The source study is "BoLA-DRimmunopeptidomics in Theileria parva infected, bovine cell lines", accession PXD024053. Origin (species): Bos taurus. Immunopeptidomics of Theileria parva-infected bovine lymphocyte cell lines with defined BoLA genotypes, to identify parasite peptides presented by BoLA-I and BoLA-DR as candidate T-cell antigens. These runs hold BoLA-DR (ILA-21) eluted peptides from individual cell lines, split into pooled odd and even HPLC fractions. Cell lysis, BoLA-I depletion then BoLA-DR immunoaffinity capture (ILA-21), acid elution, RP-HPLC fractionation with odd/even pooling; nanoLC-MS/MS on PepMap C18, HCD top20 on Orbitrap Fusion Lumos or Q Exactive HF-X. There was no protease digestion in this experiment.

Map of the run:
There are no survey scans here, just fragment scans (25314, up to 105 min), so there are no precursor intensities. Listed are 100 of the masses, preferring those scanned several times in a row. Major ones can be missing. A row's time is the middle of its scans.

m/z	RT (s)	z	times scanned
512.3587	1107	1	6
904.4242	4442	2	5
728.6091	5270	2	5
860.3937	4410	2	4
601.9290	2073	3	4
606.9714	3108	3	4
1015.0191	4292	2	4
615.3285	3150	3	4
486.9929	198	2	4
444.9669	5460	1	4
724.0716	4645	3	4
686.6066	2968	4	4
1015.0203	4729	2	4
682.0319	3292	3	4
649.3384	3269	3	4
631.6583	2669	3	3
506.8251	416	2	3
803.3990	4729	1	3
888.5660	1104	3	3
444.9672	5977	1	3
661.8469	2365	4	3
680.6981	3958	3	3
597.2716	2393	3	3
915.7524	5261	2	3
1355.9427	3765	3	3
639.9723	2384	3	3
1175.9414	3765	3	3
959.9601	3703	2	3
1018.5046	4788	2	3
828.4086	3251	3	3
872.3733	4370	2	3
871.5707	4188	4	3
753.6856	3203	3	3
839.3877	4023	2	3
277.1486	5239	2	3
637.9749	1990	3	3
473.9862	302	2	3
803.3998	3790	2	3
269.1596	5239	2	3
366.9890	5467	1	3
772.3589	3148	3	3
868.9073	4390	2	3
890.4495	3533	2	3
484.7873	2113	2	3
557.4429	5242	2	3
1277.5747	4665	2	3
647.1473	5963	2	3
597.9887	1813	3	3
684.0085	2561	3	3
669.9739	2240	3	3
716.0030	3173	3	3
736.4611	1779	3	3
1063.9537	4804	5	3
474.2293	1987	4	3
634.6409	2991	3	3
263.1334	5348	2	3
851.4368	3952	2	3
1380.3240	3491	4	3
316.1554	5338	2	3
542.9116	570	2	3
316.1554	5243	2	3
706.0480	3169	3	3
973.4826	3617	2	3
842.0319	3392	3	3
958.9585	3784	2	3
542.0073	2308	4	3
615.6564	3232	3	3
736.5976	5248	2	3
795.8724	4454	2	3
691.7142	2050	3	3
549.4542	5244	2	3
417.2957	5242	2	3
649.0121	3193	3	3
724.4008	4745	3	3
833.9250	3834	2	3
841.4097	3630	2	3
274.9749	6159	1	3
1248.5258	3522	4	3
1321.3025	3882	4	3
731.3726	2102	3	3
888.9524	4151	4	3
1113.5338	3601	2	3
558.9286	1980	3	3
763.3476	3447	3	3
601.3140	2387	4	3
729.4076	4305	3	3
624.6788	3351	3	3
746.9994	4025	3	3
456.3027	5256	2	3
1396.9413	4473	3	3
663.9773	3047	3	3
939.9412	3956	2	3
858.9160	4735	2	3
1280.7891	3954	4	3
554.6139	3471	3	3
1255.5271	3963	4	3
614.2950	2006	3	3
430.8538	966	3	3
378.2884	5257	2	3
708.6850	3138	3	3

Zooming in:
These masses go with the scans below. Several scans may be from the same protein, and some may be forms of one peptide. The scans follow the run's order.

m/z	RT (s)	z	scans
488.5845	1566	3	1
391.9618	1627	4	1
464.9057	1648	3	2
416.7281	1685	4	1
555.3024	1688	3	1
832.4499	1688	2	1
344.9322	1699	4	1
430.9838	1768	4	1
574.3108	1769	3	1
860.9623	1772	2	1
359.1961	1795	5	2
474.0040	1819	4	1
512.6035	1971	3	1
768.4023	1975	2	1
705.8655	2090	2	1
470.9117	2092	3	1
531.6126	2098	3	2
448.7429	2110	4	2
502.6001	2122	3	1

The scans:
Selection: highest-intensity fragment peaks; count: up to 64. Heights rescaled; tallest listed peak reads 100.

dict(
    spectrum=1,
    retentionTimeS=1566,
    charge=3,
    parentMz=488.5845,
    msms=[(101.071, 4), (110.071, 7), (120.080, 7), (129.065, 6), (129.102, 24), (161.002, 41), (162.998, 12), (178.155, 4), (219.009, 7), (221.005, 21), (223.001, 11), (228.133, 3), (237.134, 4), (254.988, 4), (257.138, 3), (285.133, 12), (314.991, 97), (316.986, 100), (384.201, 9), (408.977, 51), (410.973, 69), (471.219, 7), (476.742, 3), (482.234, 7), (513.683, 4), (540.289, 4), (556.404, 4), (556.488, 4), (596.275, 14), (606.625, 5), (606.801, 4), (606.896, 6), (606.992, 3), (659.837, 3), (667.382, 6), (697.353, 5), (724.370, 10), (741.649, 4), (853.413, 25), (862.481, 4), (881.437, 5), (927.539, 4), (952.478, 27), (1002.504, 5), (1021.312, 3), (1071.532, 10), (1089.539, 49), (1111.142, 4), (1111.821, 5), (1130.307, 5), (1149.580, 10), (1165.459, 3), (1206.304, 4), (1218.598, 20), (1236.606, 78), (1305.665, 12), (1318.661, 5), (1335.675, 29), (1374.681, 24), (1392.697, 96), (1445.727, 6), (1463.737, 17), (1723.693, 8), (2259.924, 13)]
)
Marked peaks: 482.234 = y4, 596.275 = y5 +N, 724.370 = y6 +K, 853.413 = y7 +E, 952.478 = y8 +V, 476.742 = y8(2+), 1089.539 = y9 +H, 1236.606 = y10 +F, 1335.675 = y11 +V, 1392.697 = y12 +G, 129.065 = b2 +AG, 228.133 = b3 +V, 1071.532 = y9-H2O, 1218.598 = y10-H2O, 1374.681 = y12-H2O, 101.071 = a2, 1463.737 = precursor, 237.134 = int(HV), 257.138 = int(FH-CO), 285.133 = int(FH), 384.201 = int(VFH), 110.071 = imm H, 120.080 = imm F
Sequences that fit:
#1 AGVFHVEKNGRYS	almost certain
From: CD44 antigen (CD44, Q29423)

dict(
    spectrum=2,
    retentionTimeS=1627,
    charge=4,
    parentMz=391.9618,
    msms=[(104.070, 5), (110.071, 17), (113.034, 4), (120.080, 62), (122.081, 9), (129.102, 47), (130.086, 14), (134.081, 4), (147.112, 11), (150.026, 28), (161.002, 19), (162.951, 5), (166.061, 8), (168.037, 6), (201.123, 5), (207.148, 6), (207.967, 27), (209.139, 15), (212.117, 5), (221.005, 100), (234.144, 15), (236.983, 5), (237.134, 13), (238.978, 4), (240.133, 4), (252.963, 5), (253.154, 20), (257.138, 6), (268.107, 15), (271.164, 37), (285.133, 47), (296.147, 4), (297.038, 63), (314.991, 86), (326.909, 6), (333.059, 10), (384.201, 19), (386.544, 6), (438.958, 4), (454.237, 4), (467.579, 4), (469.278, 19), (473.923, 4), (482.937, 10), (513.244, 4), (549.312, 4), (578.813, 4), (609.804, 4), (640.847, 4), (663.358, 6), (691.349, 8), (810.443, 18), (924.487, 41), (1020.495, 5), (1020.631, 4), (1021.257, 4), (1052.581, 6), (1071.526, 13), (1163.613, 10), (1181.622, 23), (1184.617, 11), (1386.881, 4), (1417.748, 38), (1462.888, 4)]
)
Marked peaks: 147.112 = y1 +K, 234.144 = y2 +S, 810.443 = y7, 924.487 = y8 +N, 1052.581 = y9 +K, 1181.622 = y10 +E, 640.847 = y11(2+) +V, 1417.748 = y12 +H, 285.133 = b2 +FH, 384.201 = b3 +V, 513.244 = b4 +E, 609.804 = b10(2+), 129.102 = y1-H2O, 130.086 = y1-NH3, 454.237 = y8-NH3(2+), 1163.613 = y10-H2O, 257.138 = a2, 110.071 = imm H, 120.080 = imm F
Sequences that fit:
#1 FHVEKNGRYSISK	almost certain
From: CD44 antigen (CD44, Q29423)

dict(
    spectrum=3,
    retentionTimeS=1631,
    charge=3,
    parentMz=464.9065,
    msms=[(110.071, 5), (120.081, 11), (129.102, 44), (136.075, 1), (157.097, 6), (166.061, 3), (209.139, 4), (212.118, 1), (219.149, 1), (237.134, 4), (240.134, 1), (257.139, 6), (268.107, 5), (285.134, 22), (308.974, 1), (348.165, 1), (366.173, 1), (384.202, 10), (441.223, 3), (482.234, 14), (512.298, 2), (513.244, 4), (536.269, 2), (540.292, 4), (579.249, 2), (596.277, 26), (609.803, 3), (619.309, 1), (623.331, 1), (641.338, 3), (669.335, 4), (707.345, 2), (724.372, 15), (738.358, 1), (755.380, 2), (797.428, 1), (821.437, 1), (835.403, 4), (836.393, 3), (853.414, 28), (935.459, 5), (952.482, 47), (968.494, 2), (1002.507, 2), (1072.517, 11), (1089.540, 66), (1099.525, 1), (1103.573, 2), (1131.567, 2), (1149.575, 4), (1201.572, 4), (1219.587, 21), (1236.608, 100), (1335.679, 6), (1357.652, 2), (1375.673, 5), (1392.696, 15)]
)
Relative to scan 1, this peptide measures about 71.03 Da lighter. The peaks in common include scan 1's y4, y5, y6, y7, y8, y9, y10 and y11. Shifted by that mass: that scan's b3 to 157.097 (b2 here).
Marked peaks: 482.234 = y4, 596.277 = y5 +N, 724.372 = y6 +K, 853.414 = y7 +E, 952.482 = y8 +V, 1089.540 = y9 +H, 1236.608 = y10 +F, 1335.679 = y11 +V, 157.097 = b2 +GV, 441.223 = b4 +FH, 540.292 = b5 +V, 669.335 = b6 +E, 797.428 = b7 +K, 968.494 = b9 +NG, 579.249 = y5-NH3, 707.345 = y6-NH3, 835.403 = y7-H2O, 836.393 = y7-NH3, 935.459 = y8-NH3, 1072.517 = y9-NH3, 536.269 = y9-H2O(2+), 1219.587 = y10-NH3, 609.803 = y10-H2O(2+), 129.102 = a2, 512.298 = a5, 641.338 = a6, 1392.696 = precursor, 209.139 = int(HV-CO), 237.134 = int(HV), 257.139 = int(FH-CO), 285.134 = int(FH), 348.165 = int(HVE-H2O), 366.173 = int(HVE), 384.202 = int(VFH), 513.244 = int(FHVE), 110.071 = imm H, 120.081 = imm F, 136.075 = imm Y
Sequences that fit:
#1 GVFHVEKNGRYS	almost certain
From: CD44 antigen (CD44, Q29423)

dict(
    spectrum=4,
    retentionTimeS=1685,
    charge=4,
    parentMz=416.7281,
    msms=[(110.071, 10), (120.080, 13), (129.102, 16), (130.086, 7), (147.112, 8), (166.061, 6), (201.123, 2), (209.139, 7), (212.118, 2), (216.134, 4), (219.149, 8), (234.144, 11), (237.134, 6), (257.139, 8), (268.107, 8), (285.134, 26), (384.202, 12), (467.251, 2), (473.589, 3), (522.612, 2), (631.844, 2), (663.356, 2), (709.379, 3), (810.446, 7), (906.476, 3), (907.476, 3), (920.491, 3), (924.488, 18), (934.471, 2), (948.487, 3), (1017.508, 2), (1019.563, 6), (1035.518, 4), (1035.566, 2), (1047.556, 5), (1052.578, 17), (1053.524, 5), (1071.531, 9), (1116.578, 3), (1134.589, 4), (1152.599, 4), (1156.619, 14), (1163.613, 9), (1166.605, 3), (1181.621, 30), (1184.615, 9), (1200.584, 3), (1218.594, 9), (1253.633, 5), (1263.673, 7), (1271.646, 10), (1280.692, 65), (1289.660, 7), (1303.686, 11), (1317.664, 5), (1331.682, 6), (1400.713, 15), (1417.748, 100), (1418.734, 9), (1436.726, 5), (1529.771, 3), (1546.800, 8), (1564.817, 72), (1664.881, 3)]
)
Compared with scan 2, the neutral mass is about 99.07 Da heavier. The peaks in common include scan 2's y1, y2, y7, y8, y9, y10 and y12. Moved by the same mass: that scan's b2 to 384.202 (b3 here).
Marked peaks: 147.112 = y1 +K, 234.144 = y2 +S, 810.446 = y7, 924.488 = y8 +N, 1052.578 = y9 +K, 1181.621 = y10 +E, 1280.692 = y11 +V, 1417.748 = y12 +H, 709.379 = y12(2+), 1564.817 = y13 +F, 384.202 = b3 +VFH, 1317.664 = b11, 129.102 = y1-H2O, 130.086 = y1-NH3, 216.134 = y2-H2O, 906.476 = y8-H2O, 1163.613 = y10-H2O, 1263.673 = y11-NH3, 631.844 = y11-H2O(2+), 1400.713 = y12-NH3, 1546.800 = y13-H2O, 219.149 = a2, 201.123 = int(SI), 209.139 = int(HV-CO), 237.134 = int(HV), 257.139 = int(FH-CO), 285.134 = int(FH), 110.071 = imm H, 120.080 = imm F, 907.476 = y8-H2O 13C
Sequences that fit:
#1 VFHVEKNGRYSISK	almost certain
From: CD44 antigen (CD44, Q29423)

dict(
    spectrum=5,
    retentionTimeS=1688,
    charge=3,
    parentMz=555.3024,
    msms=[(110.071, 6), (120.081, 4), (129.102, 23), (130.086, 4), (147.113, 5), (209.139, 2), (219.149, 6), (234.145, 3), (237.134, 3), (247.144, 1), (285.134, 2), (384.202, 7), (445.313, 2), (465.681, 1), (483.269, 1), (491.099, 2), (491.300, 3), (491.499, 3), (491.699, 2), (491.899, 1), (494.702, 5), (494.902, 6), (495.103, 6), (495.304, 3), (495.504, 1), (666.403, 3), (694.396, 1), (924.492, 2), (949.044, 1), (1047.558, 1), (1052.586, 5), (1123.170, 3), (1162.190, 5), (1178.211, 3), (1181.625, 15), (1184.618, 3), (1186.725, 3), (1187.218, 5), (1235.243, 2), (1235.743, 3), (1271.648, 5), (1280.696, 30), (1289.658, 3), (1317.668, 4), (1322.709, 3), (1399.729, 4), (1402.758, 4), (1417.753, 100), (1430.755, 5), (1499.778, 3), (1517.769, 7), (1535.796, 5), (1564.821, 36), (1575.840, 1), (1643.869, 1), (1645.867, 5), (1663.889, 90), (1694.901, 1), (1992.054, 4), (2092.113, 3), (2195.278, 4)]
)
The same neutral mass as scan 4, at another charge and at about the same time. Shared peaks include that scan's y1, y2, y8, y9, y10, y11, y12 and y13.
Marked peaks: 147.113 = y1 +K, 234.145 = y2 +S, 924.492 = y8, 1052.586 = y9 +K, 1181.625 = y10 +E, 1280.696 = y11 +V, 1417.753 = y12 +H, 1564.821 = y13 +F, 247.144 = b2 +VF, 384.202 = b3 +H, 483.269 = b4 +V, 1317.668 = b11, 1430.755 = b12 +I, 129.102 = y1-H2O, 130.086 = y1-NH3, 1499.778 = b13-H2O, 219.149 = a2, 1402.758 = a12, 1663.889 = precursor, 209.139 = int(HV-CO), 237.134 = int(HV), 285.134 = int(FH), 110.071 = imm H, 120.081 = imm F
Sequences that fit:
#1 VFHVEKNGRYSISK	almost certain
From: CD44 antigen (CD44, Q29423)

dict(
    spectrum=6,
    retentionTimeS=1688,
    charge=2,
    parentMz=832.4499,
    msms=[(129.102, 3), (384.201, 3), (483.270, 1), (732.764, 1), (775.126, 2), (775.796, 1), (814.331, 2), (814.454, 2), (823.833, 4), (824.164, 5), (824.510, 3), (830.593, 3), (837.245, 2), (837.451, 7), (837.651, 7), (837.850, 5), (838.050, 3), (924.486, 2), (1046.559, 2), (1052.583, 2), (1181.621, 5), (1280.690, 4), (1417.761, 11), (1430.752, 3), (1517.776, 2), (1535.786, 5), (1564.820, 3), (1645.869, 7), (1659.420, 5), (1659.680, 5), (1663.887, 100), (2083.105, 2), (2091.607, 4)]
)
Same neutral mass as scan 5, at another charge and at about the same time. The peaks in common include that scan's b4, b12, y8, y9, y10, y11, y12 and y13.
Marked peaks: 924.486 = y8, 1052.583 = y9 +K, 1181.621 = y10 +E, 1280.690 = y11 +V, 1417.761 = y12 +H, 1564.820 = y13 +F, 384.201 = b3 +VFH, 483.270 = b4 +V, 1430.752 = b12, 1517.776 = b13 +S, 129.102 = y1-H2O, 1663.887 = precursor
Sequences that fit:
#1 VFHVEKNGRYSISK	almost certain
From: CD44 antigen (CD44, Q29423)

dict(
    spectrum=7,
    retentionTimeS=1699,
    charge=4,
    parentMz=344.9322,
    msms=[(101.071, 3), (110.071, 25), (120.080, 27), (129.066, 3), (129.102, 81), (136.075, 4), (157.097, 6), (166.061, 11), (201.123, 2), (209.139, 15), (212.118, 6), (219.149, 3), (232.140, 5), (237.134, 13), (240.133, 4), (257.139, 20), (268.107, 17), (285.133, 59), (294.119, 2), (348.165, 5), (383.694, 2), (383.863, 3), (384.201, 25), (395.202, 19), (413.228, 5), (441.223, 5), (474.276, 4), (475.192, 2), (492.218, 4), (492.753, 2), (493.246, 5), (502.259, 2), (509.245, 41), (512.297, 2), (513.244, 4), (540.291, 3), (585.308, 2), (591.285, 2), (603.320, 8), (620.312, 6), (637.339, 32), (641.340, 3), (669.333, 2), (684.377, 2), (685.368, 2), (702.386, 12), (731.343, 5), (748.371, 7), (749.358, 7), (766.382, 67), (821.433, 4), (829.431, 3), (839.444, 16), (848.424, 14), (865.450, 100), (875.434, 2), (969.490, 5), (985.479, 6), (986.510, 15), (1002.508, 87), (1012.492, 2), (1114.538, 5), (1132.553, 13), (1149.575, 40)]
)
Compared with scan 1, the neutral mass is about 87.03 Da lighter. Recurring here: that scan's b2. Moved by the same mass: scan 1's y4 to 395.202 (y3 here), y5 to 509.245 (y4 here), y6 to 637.339 (y5 here), y7 to 766.382 (y6 here), y8 to 865.450 (y7 here).
Marked peaks: 395.202 = y3 +GRY, 509.245 = y4 +N, 637.339 = y5 +K, 766.382 = y6 +E, 383.694 = y6(2+), 865.450 = y7 +V, 1002.508 = y8 +H, 1149.575 = y9 +F, 383.863 = y9(3+), 129.066 = b2 +AG, 492.218 = y4-NH3, 620.312 = y5-NH3, 748.371 = y6-H2O, 749.358 = y6-NH3, 848.424 = y7-NH3, 985.479 = y8-NH3, 492.753 = y8-H2O(2+), 493.246 = y8-NH3(2+), 1132.553 = y9-NH3, 101.071 = a2, 129.102 = int(GV-CO), 157.097 = int(GV), 209.139 = int(HV-CO), 237.134 = int(HV), 257.139 = int(FH-CO), 285.133 = int(FH), 384.201 = int(VFH), 441.223 = int(GVFH), 513.244 = int(FHVE), 110.071 = imm H, 120.080 = imm F, 136.075 = imm Y
Sequences that fit:
#1 AGVFHVEKNGRY	almost certain
From: CD44 antigen (CD44, Q29423)

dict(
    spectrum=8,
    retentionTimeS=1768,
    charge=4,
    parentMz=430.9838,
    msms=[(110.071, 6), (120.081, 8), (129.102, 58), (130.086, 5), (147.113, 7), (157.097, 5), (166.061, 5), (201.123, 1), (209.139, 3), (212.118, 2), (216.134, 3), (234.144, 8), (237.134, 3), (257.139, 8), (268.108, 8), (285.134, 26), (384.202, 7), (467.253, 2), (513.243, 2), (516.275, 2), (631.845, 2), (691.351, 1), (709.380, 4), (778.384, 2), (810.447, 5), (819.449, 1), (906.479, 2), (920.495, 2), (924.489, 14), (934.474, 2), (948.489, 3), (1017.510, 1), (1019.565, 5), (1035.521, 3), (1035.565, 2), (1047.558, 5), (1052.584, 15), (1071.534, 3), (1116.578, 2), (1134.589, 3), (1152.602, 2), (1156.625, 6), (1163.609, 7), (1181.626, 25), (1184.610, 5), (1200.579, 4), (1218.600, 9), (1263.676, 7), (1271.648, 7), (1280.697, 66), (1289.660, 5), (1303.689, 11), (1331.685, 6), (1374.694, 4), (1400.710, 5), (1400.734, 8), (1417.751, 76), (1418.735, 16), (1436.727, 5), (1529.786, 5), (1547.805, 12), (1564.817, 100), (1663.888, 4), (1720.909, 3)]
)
Relative to scan 5, this peptide measures about 57.02 Da heavier. Recurring here: scan 5's y1, y2, y8, y9, y10, y11, y12 and y13. Moved by the same mass: that scan's b11 to 1374.694 (b12 here).
Marked peaks: 147.113 = y1 +K, 234.144 = y2 +S, 810.447 = y7, 924.489 = y8 +N, 1052.584 = y9 +K, 1181.626 = y10 +E, 1280.697 = y11 +V, 1417.751 = y12 +H, 709.380 = y12(2+), 1564.817 = y13 +F, 1663.888 = y14 +V, 157.097 = b2 +GV, 1374.694 = b12, 130.086 = y1-NH3, 216.134 = y2-H2O, 906.479 = y8-H2O, 1035.565 = y9-NH3, 1163.609 = y10-H2O, 1263.676 = y11-NH3, 631.845 = y11-H2O(2+), 1400.734 = y12-NH3, 1547.805 = y13-NH3, 129.102 = a2, 1720.909 = precursor, 201.123 = int(SI), 209.139 = int(HV-CO), 237.134 = int(HV), 257.139 = int(FH-CO), 285.134 = int(FH), 384.202 = int(VFH), 513.243 = int(FHVE), 110.071 = imm H, 120.081 = imm F
Sequences that fit:
#1 GVFHVEKNGRYSISK	almost certain
From: CD44 antigen (CD44, Q29423)

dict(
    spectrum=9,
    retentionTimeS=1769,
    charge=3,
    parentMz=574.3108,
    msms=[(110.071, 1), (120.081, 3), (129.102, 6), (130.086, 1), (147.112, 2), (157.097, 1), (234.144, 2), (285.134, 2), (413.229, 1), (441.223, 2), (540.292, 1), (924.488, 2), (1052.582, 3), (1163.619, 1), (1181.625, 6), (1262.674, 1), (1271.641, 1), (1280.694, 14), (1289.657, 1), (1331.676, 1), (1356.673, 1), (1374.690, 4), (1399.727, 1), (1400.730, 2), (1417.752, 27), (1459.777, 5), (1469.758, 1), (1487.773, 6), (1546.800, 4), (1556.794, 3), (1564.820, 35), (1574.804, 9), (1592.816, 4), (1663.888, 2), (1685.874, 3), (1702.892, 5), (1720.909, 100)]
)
Same neutral mass as scan 8, at another charge and at about the same time. Shared peaks include that scan's y2, y8, y9, y10, y11, y12, y13 and y14.
Marked peaks: 147.112 = y1 +K, 234.144 = y2 +S, 924.488 = y8, 1052.582 = y9 +K, 1181.625 = y10 +E, 1280.694 = y11 +V, 1417.752 = y12 +H, 1564.820 = y13 +F, 1663.888 = y14 +V, 157.097 = b2 +GV, 441.223 = b4 +FH, 540.292 = b5 +V, 1374.690 = b12, 1487.773 = b13 +I, 1574.804 = b14 +S, 130.086 = y1-NH3, 1163.619 = y10-H2O, 1262.674 = y11-H2O, 1400.730 = y12-NH3, 1546.800 = y13-H2O, 1356.673 = b12-H2O, 1469.758 = b13-H2O, 1556.794 = b14-H2O, 129.102 = a2, 413.229 = a4, 1459.777 = a13, 1720.909 = precursor, 285.134 = int(FH), 110.071 = imm H, 120.081 = imm F
Sequences that fit:
#1 GVFHVEKNGRYSISK	almost certain
From: CD44 antigen (CD44, Q29423)

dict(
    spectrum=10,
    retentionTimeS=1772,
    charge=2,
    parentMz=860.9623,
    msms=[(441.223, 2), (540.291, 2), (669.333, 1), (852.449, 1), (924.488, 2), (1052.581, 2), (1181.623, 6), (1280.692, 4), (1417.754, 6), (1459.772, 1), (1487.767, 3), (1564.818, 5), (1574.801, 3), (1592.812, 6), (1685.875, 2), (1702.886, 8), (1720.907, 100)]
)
The same neutral mass as scan 9, in a different charge state and at about the same time. The peaks in common include that scan's b13, b14, y8, y9, y10, y11, y12 and y13.
Marked peaks: 924.488 = y8, 1052.581 = y9 +K, 1181.623 = y10 +E, 1280.692 = y11 +V, 1417.754 = y12 +H, 1564.818 = y13 +F, 441.223 = b4, 540.291 = b5 +V, 669.333 = b6 +E, 1487.767 = b13, 1574.801 = b14 +S, 1459.772 = a13, 852.449 = precursor-NH3(2+), 1720.907 = precursor
Sequences that fit:
#1 GVFHVEKNGRYSISK	almost certain
From: CD44 antigen (CD44, Q29423)

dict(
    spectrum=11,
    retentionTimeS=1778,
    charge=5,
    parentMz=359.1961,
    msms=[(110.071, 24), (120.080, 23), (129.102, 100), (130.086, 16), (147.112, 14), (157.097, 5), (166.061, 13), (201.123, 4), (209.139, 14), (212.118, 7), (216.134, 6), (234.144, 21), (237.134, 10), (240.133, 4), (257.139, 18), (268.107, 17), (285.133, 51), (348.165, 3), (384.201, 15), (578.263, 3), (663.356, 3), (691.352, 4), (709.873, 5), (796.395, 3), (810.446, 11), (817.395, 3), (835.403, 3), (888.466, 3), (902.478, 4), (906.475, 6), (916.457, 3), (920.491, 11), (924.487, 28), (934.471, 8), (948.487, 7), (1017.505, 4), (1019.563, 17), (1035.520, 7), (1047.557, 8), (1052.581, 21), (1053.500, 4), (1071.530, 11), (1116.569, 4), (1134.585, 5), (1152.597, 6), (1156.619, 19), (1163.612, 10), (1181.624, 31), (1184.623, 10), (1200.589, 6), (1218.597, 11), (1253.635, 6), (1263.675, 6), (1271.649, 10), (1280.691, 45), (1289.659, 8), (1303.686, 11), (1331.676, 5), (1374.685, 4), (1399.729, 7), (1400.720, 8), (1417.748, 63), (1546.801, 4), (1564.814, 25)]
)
Relative to scan 9, the neutral mass is about 71.03 Da heavier. The peaks in common include that scan's y1, y2, y8, y9, y10, y11, y12 and y13.
Marked peaks: 147.112 = y1 +K, 234.144 = y2 +S, 810.446 = y7, 924.487 = y8 +N, 1052.581 = y9 +K, 1181.624 = y10 +E, 1280.691 = y11 +V, 1417.748 = y12 +H, 1564.814 = y13 +F, 129.102 = y1-H2O, 130.086 = y1-NH3, 216.134 = y2-H2O, 906.475 = y8-H2O, 1163.612 = y10-H2O, 1263.675 = y11-NH3, 1399.729 = y12-H2O, 1400.720 = y12-NH3, 1546.801 = y13-H2O, 157.097 = int(GV), 201.123 = int(SI), 209.139 = int(HV-CO), 237.134 = int(HV), 257.139 = int(FH-CO), 285.133 = int(FH), 384.201 = int(VFH), 110.071 = imm H, 120.080 = imm F
Sequences that fit:
#1 AGVFHVEKNGRYSISK	almost certain
From: CD44 antigen (CD44, Q29423)

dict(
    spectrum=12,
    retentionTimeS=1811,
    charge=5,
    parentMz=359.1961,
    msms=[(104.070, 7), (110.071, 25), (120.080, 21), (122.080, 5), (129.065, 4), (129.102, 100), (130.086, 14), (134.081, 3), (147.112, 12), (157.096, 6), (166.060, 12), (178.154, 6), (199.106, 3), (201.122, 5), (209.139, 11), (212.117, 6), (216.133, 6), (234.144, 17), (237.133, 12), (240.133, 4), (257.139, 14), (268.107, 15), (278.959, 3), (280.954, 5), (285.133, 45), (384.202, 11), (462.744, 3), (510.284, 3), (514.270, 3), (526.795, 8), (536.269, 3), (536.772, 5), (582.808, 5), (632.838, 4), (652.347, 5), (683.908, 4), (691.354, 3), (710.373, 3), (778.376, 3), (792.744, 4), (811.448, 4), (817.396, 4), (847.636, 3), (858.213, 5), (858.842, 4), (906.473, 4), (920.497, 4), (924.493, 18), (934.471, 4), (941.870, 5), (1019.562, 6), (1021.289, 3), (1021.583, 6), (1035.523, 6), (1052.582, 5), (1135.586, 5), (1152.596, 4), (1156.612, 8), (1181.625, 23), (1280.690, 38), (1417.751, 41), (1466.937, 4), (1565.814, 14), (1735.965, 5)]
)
The same precursor as scan 11. Recurring here: that scan's y1, y2, y8, y9, y10, y11 and y12.
Marked peaks: 147.112 = y1 +K, 234.144 = y2 +S, 924.493 = y8, 462.744 = y8(2+), 1052.582 = y9 +K, 526.795 = y9(2+), 1181.625 = y10 +E, 1280.690 = y11 +V, 1417.751 = y12 +H, 129.065 = b2 +AG, 129.102 = y1-H2O, 130.086 = y1-NH3, 216.133 = y2-H2O, 906.473 = y8-H2O, 582.808 = y10-NH3(2+), 384.202 = int(VFH), 110.071 = imm H, 120.080 = imm F
Sequences that fit:
#1 AGVFHVEKNGRYSISK	almost certain
From: CD44 antigen (CD44, Q29423)

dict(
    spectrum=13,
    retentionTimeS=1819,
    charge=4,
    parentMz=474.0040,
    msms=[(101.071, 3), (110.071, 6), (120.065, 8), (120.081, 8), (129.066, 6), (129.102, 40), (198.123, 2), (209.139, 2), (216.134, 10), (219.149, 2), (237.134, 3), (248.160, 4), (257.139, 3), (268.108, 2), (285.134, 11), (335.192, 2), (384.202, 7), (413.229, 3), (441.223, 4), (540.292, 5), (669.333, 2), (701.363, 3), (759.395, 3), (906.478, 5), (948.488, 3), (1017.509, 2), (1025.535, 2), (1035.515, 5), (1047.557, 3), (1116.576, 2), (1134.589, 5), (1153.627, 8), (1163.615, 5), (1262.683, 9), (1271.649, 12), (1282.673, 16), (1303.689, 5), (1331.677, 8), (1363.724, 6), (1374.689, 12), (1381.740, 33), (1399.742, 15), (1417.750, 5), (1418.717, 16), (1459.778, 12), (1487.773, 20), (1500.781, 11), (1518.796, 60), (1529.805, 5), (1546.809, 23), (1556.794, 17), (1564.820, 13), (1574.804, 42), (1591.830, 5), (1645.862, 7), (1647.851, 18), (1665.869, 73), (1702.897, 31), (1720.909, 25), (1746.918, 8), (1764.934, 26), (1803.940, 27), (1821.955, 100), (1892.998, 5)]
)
Compared with scan 11, this peptide measures about 101.04 Da heavier. Moved by the same mass: that scan's y1 to 248.160 (y2 here), y2 to 335.192 (y3 here), y8 to 1025.535 (y9 here), y9 to 1153.627 (y10 here), y10 to 1282.673 (y11 here).
Marked peaks: 120.065 = y1 +T, 248.160 = y2 +K, 335.192 = y3 +S, 1025.535 = y9, 1153.627 = y10 +K, 1282.673 = y11 +E, 1381.740 = y12 +V, 1518.796 = y13 +H, 1665.869 = y14 +F, 1764.934 = y15 +V, 1821.955 = y16 +G, 129.066 = b2 +AG, 1363.724 = y12-H2O, 1500.781 = y13-H2O, 1647.851 = y14-H2O, 1746.918 = y15-H2O, 1803.940 = y16-H2O, 101.071 = a2, 1892.998 = precursor, 198.123 = int(SK-H2O), 209.139 = int(HV-CO), 216.134 = int(SK), 237.134 = int(HV), 257.139 = int(FH-CO), 285.134 = int(FH), 384.202 = int(VFH), 441.223 = int(GVFH), 110.071 = imm H, 120.081 = imm F
Sequences that fit:
#1 AGVFHVEKNGRYSISKT	almost certain
From: CD44 antigen (CD44, Q29423)

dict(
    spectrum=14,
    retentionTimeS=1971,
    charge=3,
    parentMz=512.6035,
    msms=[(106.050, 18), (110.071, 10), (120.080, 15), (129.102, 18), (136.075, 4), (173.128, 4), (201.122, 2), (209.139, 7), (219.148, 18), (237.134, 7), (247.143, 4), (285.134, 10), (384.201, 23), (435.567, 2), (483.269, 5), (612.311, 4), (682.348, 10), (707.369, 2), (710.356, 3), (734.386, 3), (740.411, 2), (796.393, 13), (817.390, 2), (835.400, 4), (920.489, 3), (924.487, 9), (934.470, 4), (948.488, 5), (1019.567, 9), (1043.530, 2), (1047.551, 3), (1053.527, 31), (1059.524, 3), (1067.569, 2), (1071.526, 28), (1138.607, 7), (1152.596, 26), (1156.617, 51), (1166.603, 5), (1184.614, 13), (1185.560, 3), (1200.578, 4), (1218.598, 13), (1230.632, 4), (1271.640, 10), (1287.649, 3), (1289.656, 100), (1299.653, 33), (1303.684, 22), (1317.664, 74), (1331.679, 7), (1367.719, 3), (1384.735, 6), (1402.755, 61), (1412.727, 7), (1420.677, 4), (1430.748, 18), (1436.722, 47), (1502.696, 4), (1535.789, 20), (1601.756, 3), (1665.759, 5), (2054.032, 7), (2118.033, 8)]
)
Against scan 4, this peptide measures about 128.09 Da lighter. Shared peaks include that scan's b3 and b11. Shifted by that mass: scan 4's y2 to 106.050 (y1 here), y7 to 682.348 (y6 here), y8 to 796.393 (y7 here), y9 to 924.487 (y8 here), y10 to 1053.527 (y9 here).
Marked peaks: 106.050 = y1 +S, 682.348 = y6, 796.393 = y7 +N, 924.487 = y8 +K, 1053.527 = y9 +E, 1152.596 = y10 +V, 1289.656 = y11 +H, 1436.722 = y12 +F, 247.143 = b2 +VF, 384.201 = b3 +H, 483.269 = b4 +V, 612.311 = b5 +E, 740.411 = b6 +K, 1067.569 = b9 +NGR, 1230.632 = b10 +Y, 1317.664 = b11 +S, 1430.748 = b12 +I, 201.122 = y2-H2O, 1271.640 = y11-H2O, 710.356 = y12-NH3(2+), 1299.653 = b11-H2O, 1412.727 = b12-H2O, 707.369 = b12-NH3(2+), 219.148 = a2, 1402.755 = a12, 1535.789 = precursor, 209.139 = int(HV-CO), 237.134 = int(HV), 285.134 = int(FH), 110.071 = imm H, 120.080 = imm F, 136.075 = imm Y
Sequences that fit:
#1 VFHVEKNGRYSIS	almost certain
From: CD44 antigen (CD44, Q29423)

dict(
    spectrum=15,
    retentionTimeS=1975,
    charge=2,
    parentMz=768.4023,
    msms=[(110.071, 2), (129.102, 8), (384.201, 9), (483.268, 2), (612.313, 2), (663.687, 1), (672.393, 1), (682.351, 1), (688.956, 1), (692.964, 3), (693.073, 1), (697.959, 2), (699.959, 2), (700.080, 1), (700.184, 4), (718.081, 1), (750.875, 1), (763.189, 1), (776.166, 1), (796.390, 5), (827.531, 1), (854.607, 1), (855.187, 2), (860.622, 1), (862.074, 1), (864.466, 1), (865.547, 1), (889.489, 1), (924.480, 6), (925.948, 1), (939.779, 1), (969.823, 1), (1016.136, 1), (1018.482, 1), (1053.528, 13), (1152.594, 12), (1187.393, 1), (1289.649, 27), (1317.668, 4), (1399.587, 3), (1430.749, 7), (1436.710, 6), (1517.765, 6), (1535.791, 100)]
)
The same neutral mass as scan 14, at another charge and at about the same time. Recurring here: scan 14's b12, y6, y7, y8, y9, y10, y11 and y12.
Marked peaks: 682.351 = y6, 796.390 = y7 +N, 924.480 = y8 +K, 1053.528 = y9 +E, 1152.594 = y10 +V, 1289.649 = y11 +H, 1436.710 = y12 +F, 384.201 = b3 +VFH, 483.268 = b4 +V, 612.313 = b5 +E, 1317.668 = b11, 1430.749 = b12 +I, 1535.791 = precursor, 110.071 = imm H
Sequences that fit:
#1 VFHVEKNGRYSIS	almost certain
From: CD44 antigen (CD44, Q29423)

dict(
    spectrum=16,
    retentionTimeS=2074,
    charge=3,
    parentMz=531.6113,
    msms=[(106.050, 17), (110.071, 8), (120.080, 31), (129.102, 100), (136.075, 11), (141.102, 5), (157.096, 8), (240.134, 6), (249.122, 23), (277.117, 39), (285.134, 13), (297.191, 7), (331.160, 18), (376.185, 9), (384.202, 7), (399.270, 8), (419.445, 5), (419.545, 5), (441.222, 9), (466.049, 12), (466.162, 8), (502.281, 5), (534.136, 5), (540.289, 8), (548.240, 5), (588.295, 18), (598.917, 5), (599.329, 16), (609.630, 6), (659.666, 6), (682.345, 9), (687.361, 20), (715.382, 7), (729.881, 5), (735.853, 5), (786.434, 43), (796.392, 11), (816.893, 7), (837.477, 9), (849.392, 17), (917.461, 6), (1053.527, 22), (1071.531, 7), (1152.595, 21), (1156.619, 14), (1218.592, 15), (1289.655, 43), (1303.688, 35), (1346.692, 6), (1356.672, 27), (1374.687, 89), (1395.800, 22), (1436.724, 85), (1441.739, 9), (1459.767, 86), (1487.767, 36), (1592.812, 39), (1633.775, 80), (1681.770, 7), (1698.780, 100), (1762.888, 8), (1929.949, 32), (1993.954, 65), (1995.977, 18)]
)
Compared with scan 15, the neutral mass is about 57.02 Da heavier. Recurring here: scan 15's y6, y7, y9, y10, y11 and y12. Moved by the same mass: scan 15's b3 to 441.222 (b4 here), b4 to 540.289 (b5 here), b11 to 1374.687 (b12 here), b12 to 1487.767 (b13 here).
Marked peaks: 106.050 = y1 +S, 682.345 = y6, 796.392 = y7 +N, 1053.527 = y9 +EK, 1152.595 = y10 +V, 1289.655 = y11 +H, 1436.724 = y12 +F, 157.096 = b2 +GV, 441.222 = b4 +FH, 540.289 = b5 +V, 1374.687 = b12, 1487.767 = b13 +I, 1356.672 = b12-H2O, 129.102 = a2, 1346.692 = a12, 1459.767 = a13, 1592.812 = precursor, 384.202 = int(VFH), 110.071 = imm H, 120.080 = imm F, 136.075 = imm Y
Sequences that fit:
#1 GVFHVEKNGRYSIS	almost certain
From: CD44 antigen (CD44, Q29423)

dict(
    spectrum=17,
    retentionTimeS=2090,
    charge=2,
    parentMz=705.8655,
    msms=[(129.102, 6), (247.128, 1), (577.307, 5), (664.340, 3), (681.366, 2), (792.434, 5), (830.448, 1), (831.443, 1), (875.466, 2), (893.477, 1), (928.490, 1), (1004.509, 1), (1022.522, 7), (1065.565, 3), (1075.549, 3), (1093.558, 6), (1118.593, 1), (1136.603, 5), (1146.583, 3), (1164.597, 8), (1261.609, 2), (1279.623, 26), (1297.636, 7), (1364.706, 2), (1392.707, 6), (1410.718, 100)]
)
Marked peaks: 247.128 = y2 +DL, 577.307 = b5, 664.340 = b6 +S, 792.434 = b7 +K, 893.477 = b8 +T, 1022.522 = b9 +E, 1093.558 = b10 +A, 1164.597 = b11 +A, 1279.623 = b12 +D, 875.466 = b8-H2O, 1004.509 = b9-H2O, 1075.549 = b10-H2O, 1146.583 = b11-H2O, 1261.609 = b12-H2O, 1065.565 = a10, 1136.603 = a11, 1410.718 = precursor
Sequences that fit:
#1 GRYSISKTEAADL	almost certain
From: CD44 antigen (CD44, Q29423)

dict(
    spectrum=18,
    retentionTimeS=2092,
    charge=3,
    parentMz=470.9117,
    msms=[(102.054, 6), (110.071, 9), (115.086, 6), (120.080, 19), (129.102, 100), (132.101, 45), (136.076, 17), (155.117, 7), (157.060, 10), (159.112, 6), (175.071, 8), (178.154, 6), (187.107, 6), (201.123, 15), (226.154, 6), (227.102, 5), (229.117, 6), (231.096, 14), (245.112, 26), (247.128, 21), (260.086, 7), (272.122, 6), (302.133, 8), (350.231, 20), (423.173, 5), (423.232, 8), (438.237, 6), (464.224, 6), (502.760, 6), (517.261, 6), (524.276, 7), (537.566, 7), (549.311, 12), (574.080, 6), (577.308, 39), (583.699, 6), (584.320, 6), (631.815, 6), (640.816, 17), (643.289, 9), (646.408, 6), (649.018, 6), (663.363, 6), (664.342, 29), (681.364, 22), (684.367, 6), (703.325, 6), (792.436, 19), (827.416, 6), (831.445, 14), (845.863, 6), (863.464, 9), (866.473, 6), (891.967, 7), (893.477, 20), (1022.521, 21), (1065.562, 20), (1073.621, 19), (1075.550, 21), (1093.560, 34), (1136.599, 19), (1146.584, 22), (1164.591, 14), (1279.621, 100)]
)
The same neutral mass as scan 17, in a different charge state and at about the same time. Recurring here: scan 17's b6, b7, b8, b9, b10, b11, b12 and y2.
Marked peaks: 132.101 = y1 +L, 247.128 = y2 +D, 464.224 = b4, 577.308 = b5 +I, 664.342 = b6 +S, 792.436 = b7 +K, 893.477 = b8 +T, 1022.521 = b9 +E, 1093.560 = b10 +A, 1164.591 = b11 +A, 1279.621 = b12 +D, 229.117 = y2-H2O, 438.237 = b8-H2O(2+), 502.760 = b9-H2O(2+), 1075.550 = b10-H2O, 1146.584 = b11-H2O, 549.311 = a5, 1065.562 = a10, 1136.599 = a11, 201.123 = int(SI), 231.096 = int(TE), 272.122 = int(EAA), 302.133 = int(TEA), 102.054 = imm E, 136.076 = imm Y
Sequences that fit:
#1 GRYSISKTEAADL	almost certain
From: CD44 antigen (CD44, Q29423)

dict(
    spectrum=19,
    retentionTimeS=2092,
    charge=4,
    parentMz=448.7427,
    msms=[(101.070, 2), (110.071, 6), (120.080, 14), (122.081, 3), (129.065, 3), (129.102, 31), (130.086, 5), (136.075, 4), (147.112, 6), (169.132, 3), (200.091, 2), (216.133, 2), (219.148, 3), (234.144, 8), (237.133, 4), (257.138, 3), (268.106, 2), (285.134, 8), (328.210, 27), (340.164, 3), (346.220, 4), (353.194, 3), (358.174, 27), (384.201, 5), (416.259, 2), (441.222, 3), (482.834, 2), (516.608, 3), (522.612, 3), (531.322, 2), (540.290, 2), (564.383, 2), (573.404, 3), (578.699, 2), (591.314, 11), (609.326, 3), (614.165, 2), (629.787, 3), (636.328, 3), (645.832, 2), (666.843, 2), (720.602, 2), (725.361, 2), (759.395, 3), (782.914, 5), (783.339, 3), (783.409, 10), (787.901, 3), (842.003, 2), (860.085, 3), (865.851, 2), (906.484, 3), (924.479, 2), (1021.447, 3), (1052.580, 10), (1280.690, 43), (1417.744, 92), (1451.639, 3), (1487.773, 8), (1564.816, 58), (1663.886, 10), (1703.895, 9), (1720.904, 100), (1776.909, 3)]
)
The same neutral mass as scan 11, at another charge, but 5 min later. The peaks in common include scan 11's y1, y2, y8, y9, y11, y12 and y13.
Marked peaks: 147.112 = y1 +K, 234.144 = y2 +S, 924.479 = y8, 1052.580 = y9 +K, 591.314 = y10(2+) +E, 1280.690 = y11 +V, 1417.744 = y12 +H, 1564.816 = y13 +F, 782.914 = y13(2+), 1663.886 = y14 +V, 1720.904 = y15 +G, 129.065 = b2 +AG, 129.102 = y1-H2O, 130.086 = y1-NH3, 216.133 = y2-H2O, 101.070 = a2, 237.133 = int(HV), 257.138 = int(FH-CO), 285.134 = int(FH), 384.201 = int(VFH), 441.222 = int(GVFH), 110.071 = imm H, 120.080 = imm F, 136.075 = imm Y
Sequences that fit:
#1 AGVFHVEKNGRYSISK	almost certain
From: CD44 antigen (CD44, Q29423)

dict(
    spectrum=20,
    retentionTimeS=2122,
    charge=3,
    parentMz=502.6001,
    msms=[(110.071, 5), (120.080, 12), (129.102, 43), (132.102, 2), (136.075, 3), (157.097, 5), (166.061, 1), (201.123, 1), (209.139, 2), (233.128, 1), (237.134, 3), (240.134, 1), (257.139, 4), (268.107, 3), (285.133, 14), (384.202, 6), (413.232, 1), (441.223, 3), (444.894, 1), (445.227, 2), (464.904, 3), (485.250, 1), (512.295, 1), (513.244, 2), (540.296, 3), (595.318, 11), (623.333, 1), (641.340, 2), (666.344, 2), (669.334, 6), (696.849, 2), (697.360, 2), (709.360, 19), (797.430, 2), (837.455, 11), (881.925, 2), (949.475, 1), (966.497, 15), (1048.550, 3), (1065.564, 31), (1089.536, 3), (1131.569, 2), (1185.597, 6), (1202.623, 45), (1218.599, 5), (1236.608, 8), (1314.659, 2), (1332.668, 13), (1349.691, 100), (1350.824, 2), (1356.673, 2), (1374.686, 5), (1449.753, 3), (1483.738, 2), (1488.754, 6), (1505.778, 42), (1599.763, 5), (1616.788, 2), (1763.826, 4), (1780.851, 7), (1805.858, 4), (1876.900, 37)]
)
Compared with scan 16, the neutral mass is about 87.03 Da lighter. The peaks in common include that scan's b2, b4, b5 and b12. Shifted by that mass: scan 16's y6 to 595.318 (y5 here), y7 to 709.360 (y6 here), y9 to 966.497 (y8 here), y10 to 1065.564 (y9 here), y11 to 1202.623 (y10 here).
Marked peaks: 132.102 = y1 +I, 595.318 = y5, 709.360 = y6 +N, 837.455 = y7 +K, 966.497 = y8 +E, 1065.564 = y9 +V, 1202.623 = y10 +H, 1349.691 = y11 +F, 157.097 = b2 +GV, 441.223 = b4 +FH, 540.296 = b5 +V, 669.334 = b6 +E, 797.430 = b7 +K, 1374.686 = b12, 201.123 = y2-H2O, 949.475 = y8-NH3, 1185.597 = y10-NH3, 1332.668 = y11-NH3, 666.344 = y11-H2O(2+), 1356.673 = b12-H2O, 129.102 = a2, 512.295 = a5, 641.340 = a6, 1505.778 = precursor, 209.139 = int(HV-CO), 237.134 = int(HV), 257.139 = int(FH-CO), 285.133 = int(FH), 384.202 = int(VFH), 513.244 = int(FHVE), 110.071 = imm H, 120.080 = imm F, 136.075 = imm Y
Sequences that fit:
#1 GVFHVEKNGRYSI	almost certain
From: CD44 antigen (CD44, Q29423)

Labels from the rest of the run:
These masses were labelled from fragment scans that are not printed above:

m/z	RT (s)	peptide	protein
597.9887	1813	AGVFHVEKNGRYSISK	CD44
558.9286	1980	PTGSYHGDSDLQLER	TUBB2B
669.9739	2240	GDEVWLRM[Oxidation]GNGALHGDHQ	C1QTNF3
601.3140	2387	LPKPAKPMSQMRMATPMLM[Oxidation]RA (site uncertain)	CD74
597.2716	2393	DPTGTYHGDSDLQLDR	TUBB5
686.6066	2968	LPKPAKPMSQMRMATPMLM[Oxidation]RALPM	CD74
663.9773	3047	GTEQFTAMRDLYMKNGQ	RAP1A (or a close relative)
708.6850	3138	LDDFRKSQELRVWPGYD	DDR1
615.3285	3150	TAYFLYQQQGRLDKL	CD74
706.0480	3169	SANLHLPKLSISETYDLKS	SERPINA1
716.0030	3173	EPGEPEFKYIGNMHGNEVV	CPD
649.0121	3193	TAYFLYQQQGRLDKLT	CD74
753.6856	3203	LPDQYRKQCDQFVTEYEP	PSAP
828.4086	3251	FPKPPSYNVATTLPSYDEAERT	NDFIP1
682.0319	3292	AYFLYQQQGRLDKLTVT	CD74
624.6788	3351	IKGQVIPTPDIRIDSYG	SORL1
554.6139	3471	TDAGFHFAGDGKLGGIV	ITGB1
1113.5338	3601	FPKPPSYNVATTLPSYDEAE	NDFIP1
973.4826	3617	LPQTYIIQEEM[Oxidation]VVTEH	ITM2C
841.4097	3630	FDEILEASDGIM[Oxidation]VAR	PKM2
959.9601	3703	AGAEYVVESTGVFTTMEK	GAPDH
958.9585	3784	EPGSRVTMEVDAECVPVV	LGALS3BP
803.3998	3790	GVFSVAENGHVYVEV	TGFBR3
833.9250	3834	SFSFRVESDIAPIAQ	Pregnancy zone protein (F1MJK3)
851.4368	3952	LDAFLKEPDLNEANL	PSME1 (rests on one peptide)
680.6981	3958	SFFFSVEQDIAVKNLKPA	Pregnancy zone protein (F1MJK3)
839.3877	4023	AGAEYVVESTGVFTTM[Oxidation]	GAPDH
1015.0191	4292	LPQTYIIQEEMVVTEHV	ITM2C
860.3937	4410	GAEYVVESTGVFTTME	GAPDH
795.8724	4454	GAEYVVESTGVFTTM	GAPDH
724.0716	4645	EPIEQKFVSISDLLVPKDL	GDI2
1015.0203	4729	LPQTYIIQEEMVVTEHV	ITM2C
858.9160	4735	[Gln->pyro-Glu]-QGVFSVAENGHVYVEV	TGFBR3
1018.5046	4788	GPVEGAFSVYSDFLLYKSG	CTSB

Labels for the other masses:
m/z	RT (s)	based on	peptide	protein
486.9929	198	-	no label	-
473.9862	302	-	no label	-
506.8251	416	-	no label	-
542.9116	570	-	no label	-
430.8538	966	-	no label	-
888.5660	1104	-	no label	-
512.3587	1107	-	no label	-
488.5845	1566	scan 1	AGVFHVEKNGRYS	CD44
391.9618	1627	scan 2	FHVEKNGRYSISK	CD44
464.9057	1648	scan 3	GVFHVEKNGRYS	CD44
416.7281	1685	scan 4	VFHVEKNGRYSISK	CD44
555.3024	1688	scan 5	VFHVEKNGRYSISK	CD44
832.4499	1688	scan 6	VFHVEKNGRYSISK	CD44
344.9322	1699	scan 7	AGVFHVEKNGRY	CD44
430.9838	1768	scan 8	GVFHVEKNGRYSISK	CD44
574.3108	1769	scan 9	GVFHVEKNGRYSISK	CD44
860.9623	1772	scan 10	GVFHVEKNGRYSISK	CD44
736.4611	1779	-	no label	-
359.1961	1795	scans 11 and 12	AGVFHVEKNGRYSISK	CD44
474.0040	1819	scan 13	AGVFHVEKNGRYSISKT	CD44
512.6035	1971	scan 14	VFHVEKNGRYSIS	CD44
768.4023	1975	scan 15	VFHVEKNGRYSIS	CD44
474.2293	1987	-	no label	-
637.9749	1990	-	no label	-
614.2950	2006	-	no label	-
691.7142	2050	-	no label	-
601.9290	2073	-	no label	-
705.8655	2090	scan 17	GRYSISKTEAADL	CD44
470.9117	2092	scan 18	GRYSISKTEAADL	CD44
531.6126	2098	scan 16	GVFHVEKNGRYSIS	CD44
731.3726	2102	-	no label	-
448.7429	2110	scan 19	AGVFHVEKNGRYSISK	CD44
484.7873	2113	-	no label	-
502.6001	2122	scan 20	GVFHVEKNGRYSI	CD44
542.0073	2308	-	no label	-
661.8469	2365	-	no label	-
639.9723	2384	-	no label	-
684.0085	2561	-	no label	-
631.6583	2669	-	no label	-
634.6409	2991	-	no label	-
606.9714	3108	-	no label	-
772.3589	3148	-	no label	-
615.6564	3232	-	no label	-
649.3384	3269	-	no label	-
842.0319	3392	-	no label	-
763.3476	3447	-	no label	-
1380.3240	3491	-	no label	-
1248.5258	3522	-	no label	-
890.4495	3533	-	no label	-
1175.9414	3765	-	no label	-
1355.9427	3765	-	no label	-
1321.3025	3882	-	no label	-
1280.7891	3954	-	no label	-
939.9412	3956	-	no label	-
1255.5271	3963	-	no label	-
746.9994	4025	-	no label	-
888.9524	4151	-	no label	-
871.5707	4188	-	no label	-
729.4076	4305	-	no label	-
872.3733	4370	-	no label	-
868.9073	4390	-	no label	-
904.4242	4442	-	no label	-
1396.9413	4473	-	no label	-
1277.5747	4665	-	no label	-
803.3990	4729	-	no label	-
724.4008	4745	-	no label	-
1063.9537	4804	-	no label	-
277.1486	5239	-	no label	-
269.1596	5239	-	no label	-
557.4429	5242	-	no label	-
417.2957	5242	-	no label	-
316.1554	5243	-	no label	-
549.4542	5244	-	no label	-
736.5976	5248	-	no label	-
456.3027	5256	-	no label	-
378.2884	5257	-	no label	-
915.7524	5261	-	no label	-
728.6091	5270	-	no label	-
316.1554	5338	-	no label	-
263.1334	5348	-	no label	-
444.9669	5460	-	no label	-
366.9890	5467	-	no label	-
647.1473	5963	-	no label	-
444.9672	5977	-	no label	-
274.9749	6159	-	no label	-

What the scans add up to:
- Scans 1, 2, 3, 4, 5, 6, 7, 8, 9, 10, 11, 12, 13, 14, 15, 16, 17, 18, 19 and 20: 12 peptides of CD44 antigen (CD44, Q29423). These scans cover residues 31-52 of its 366 residues.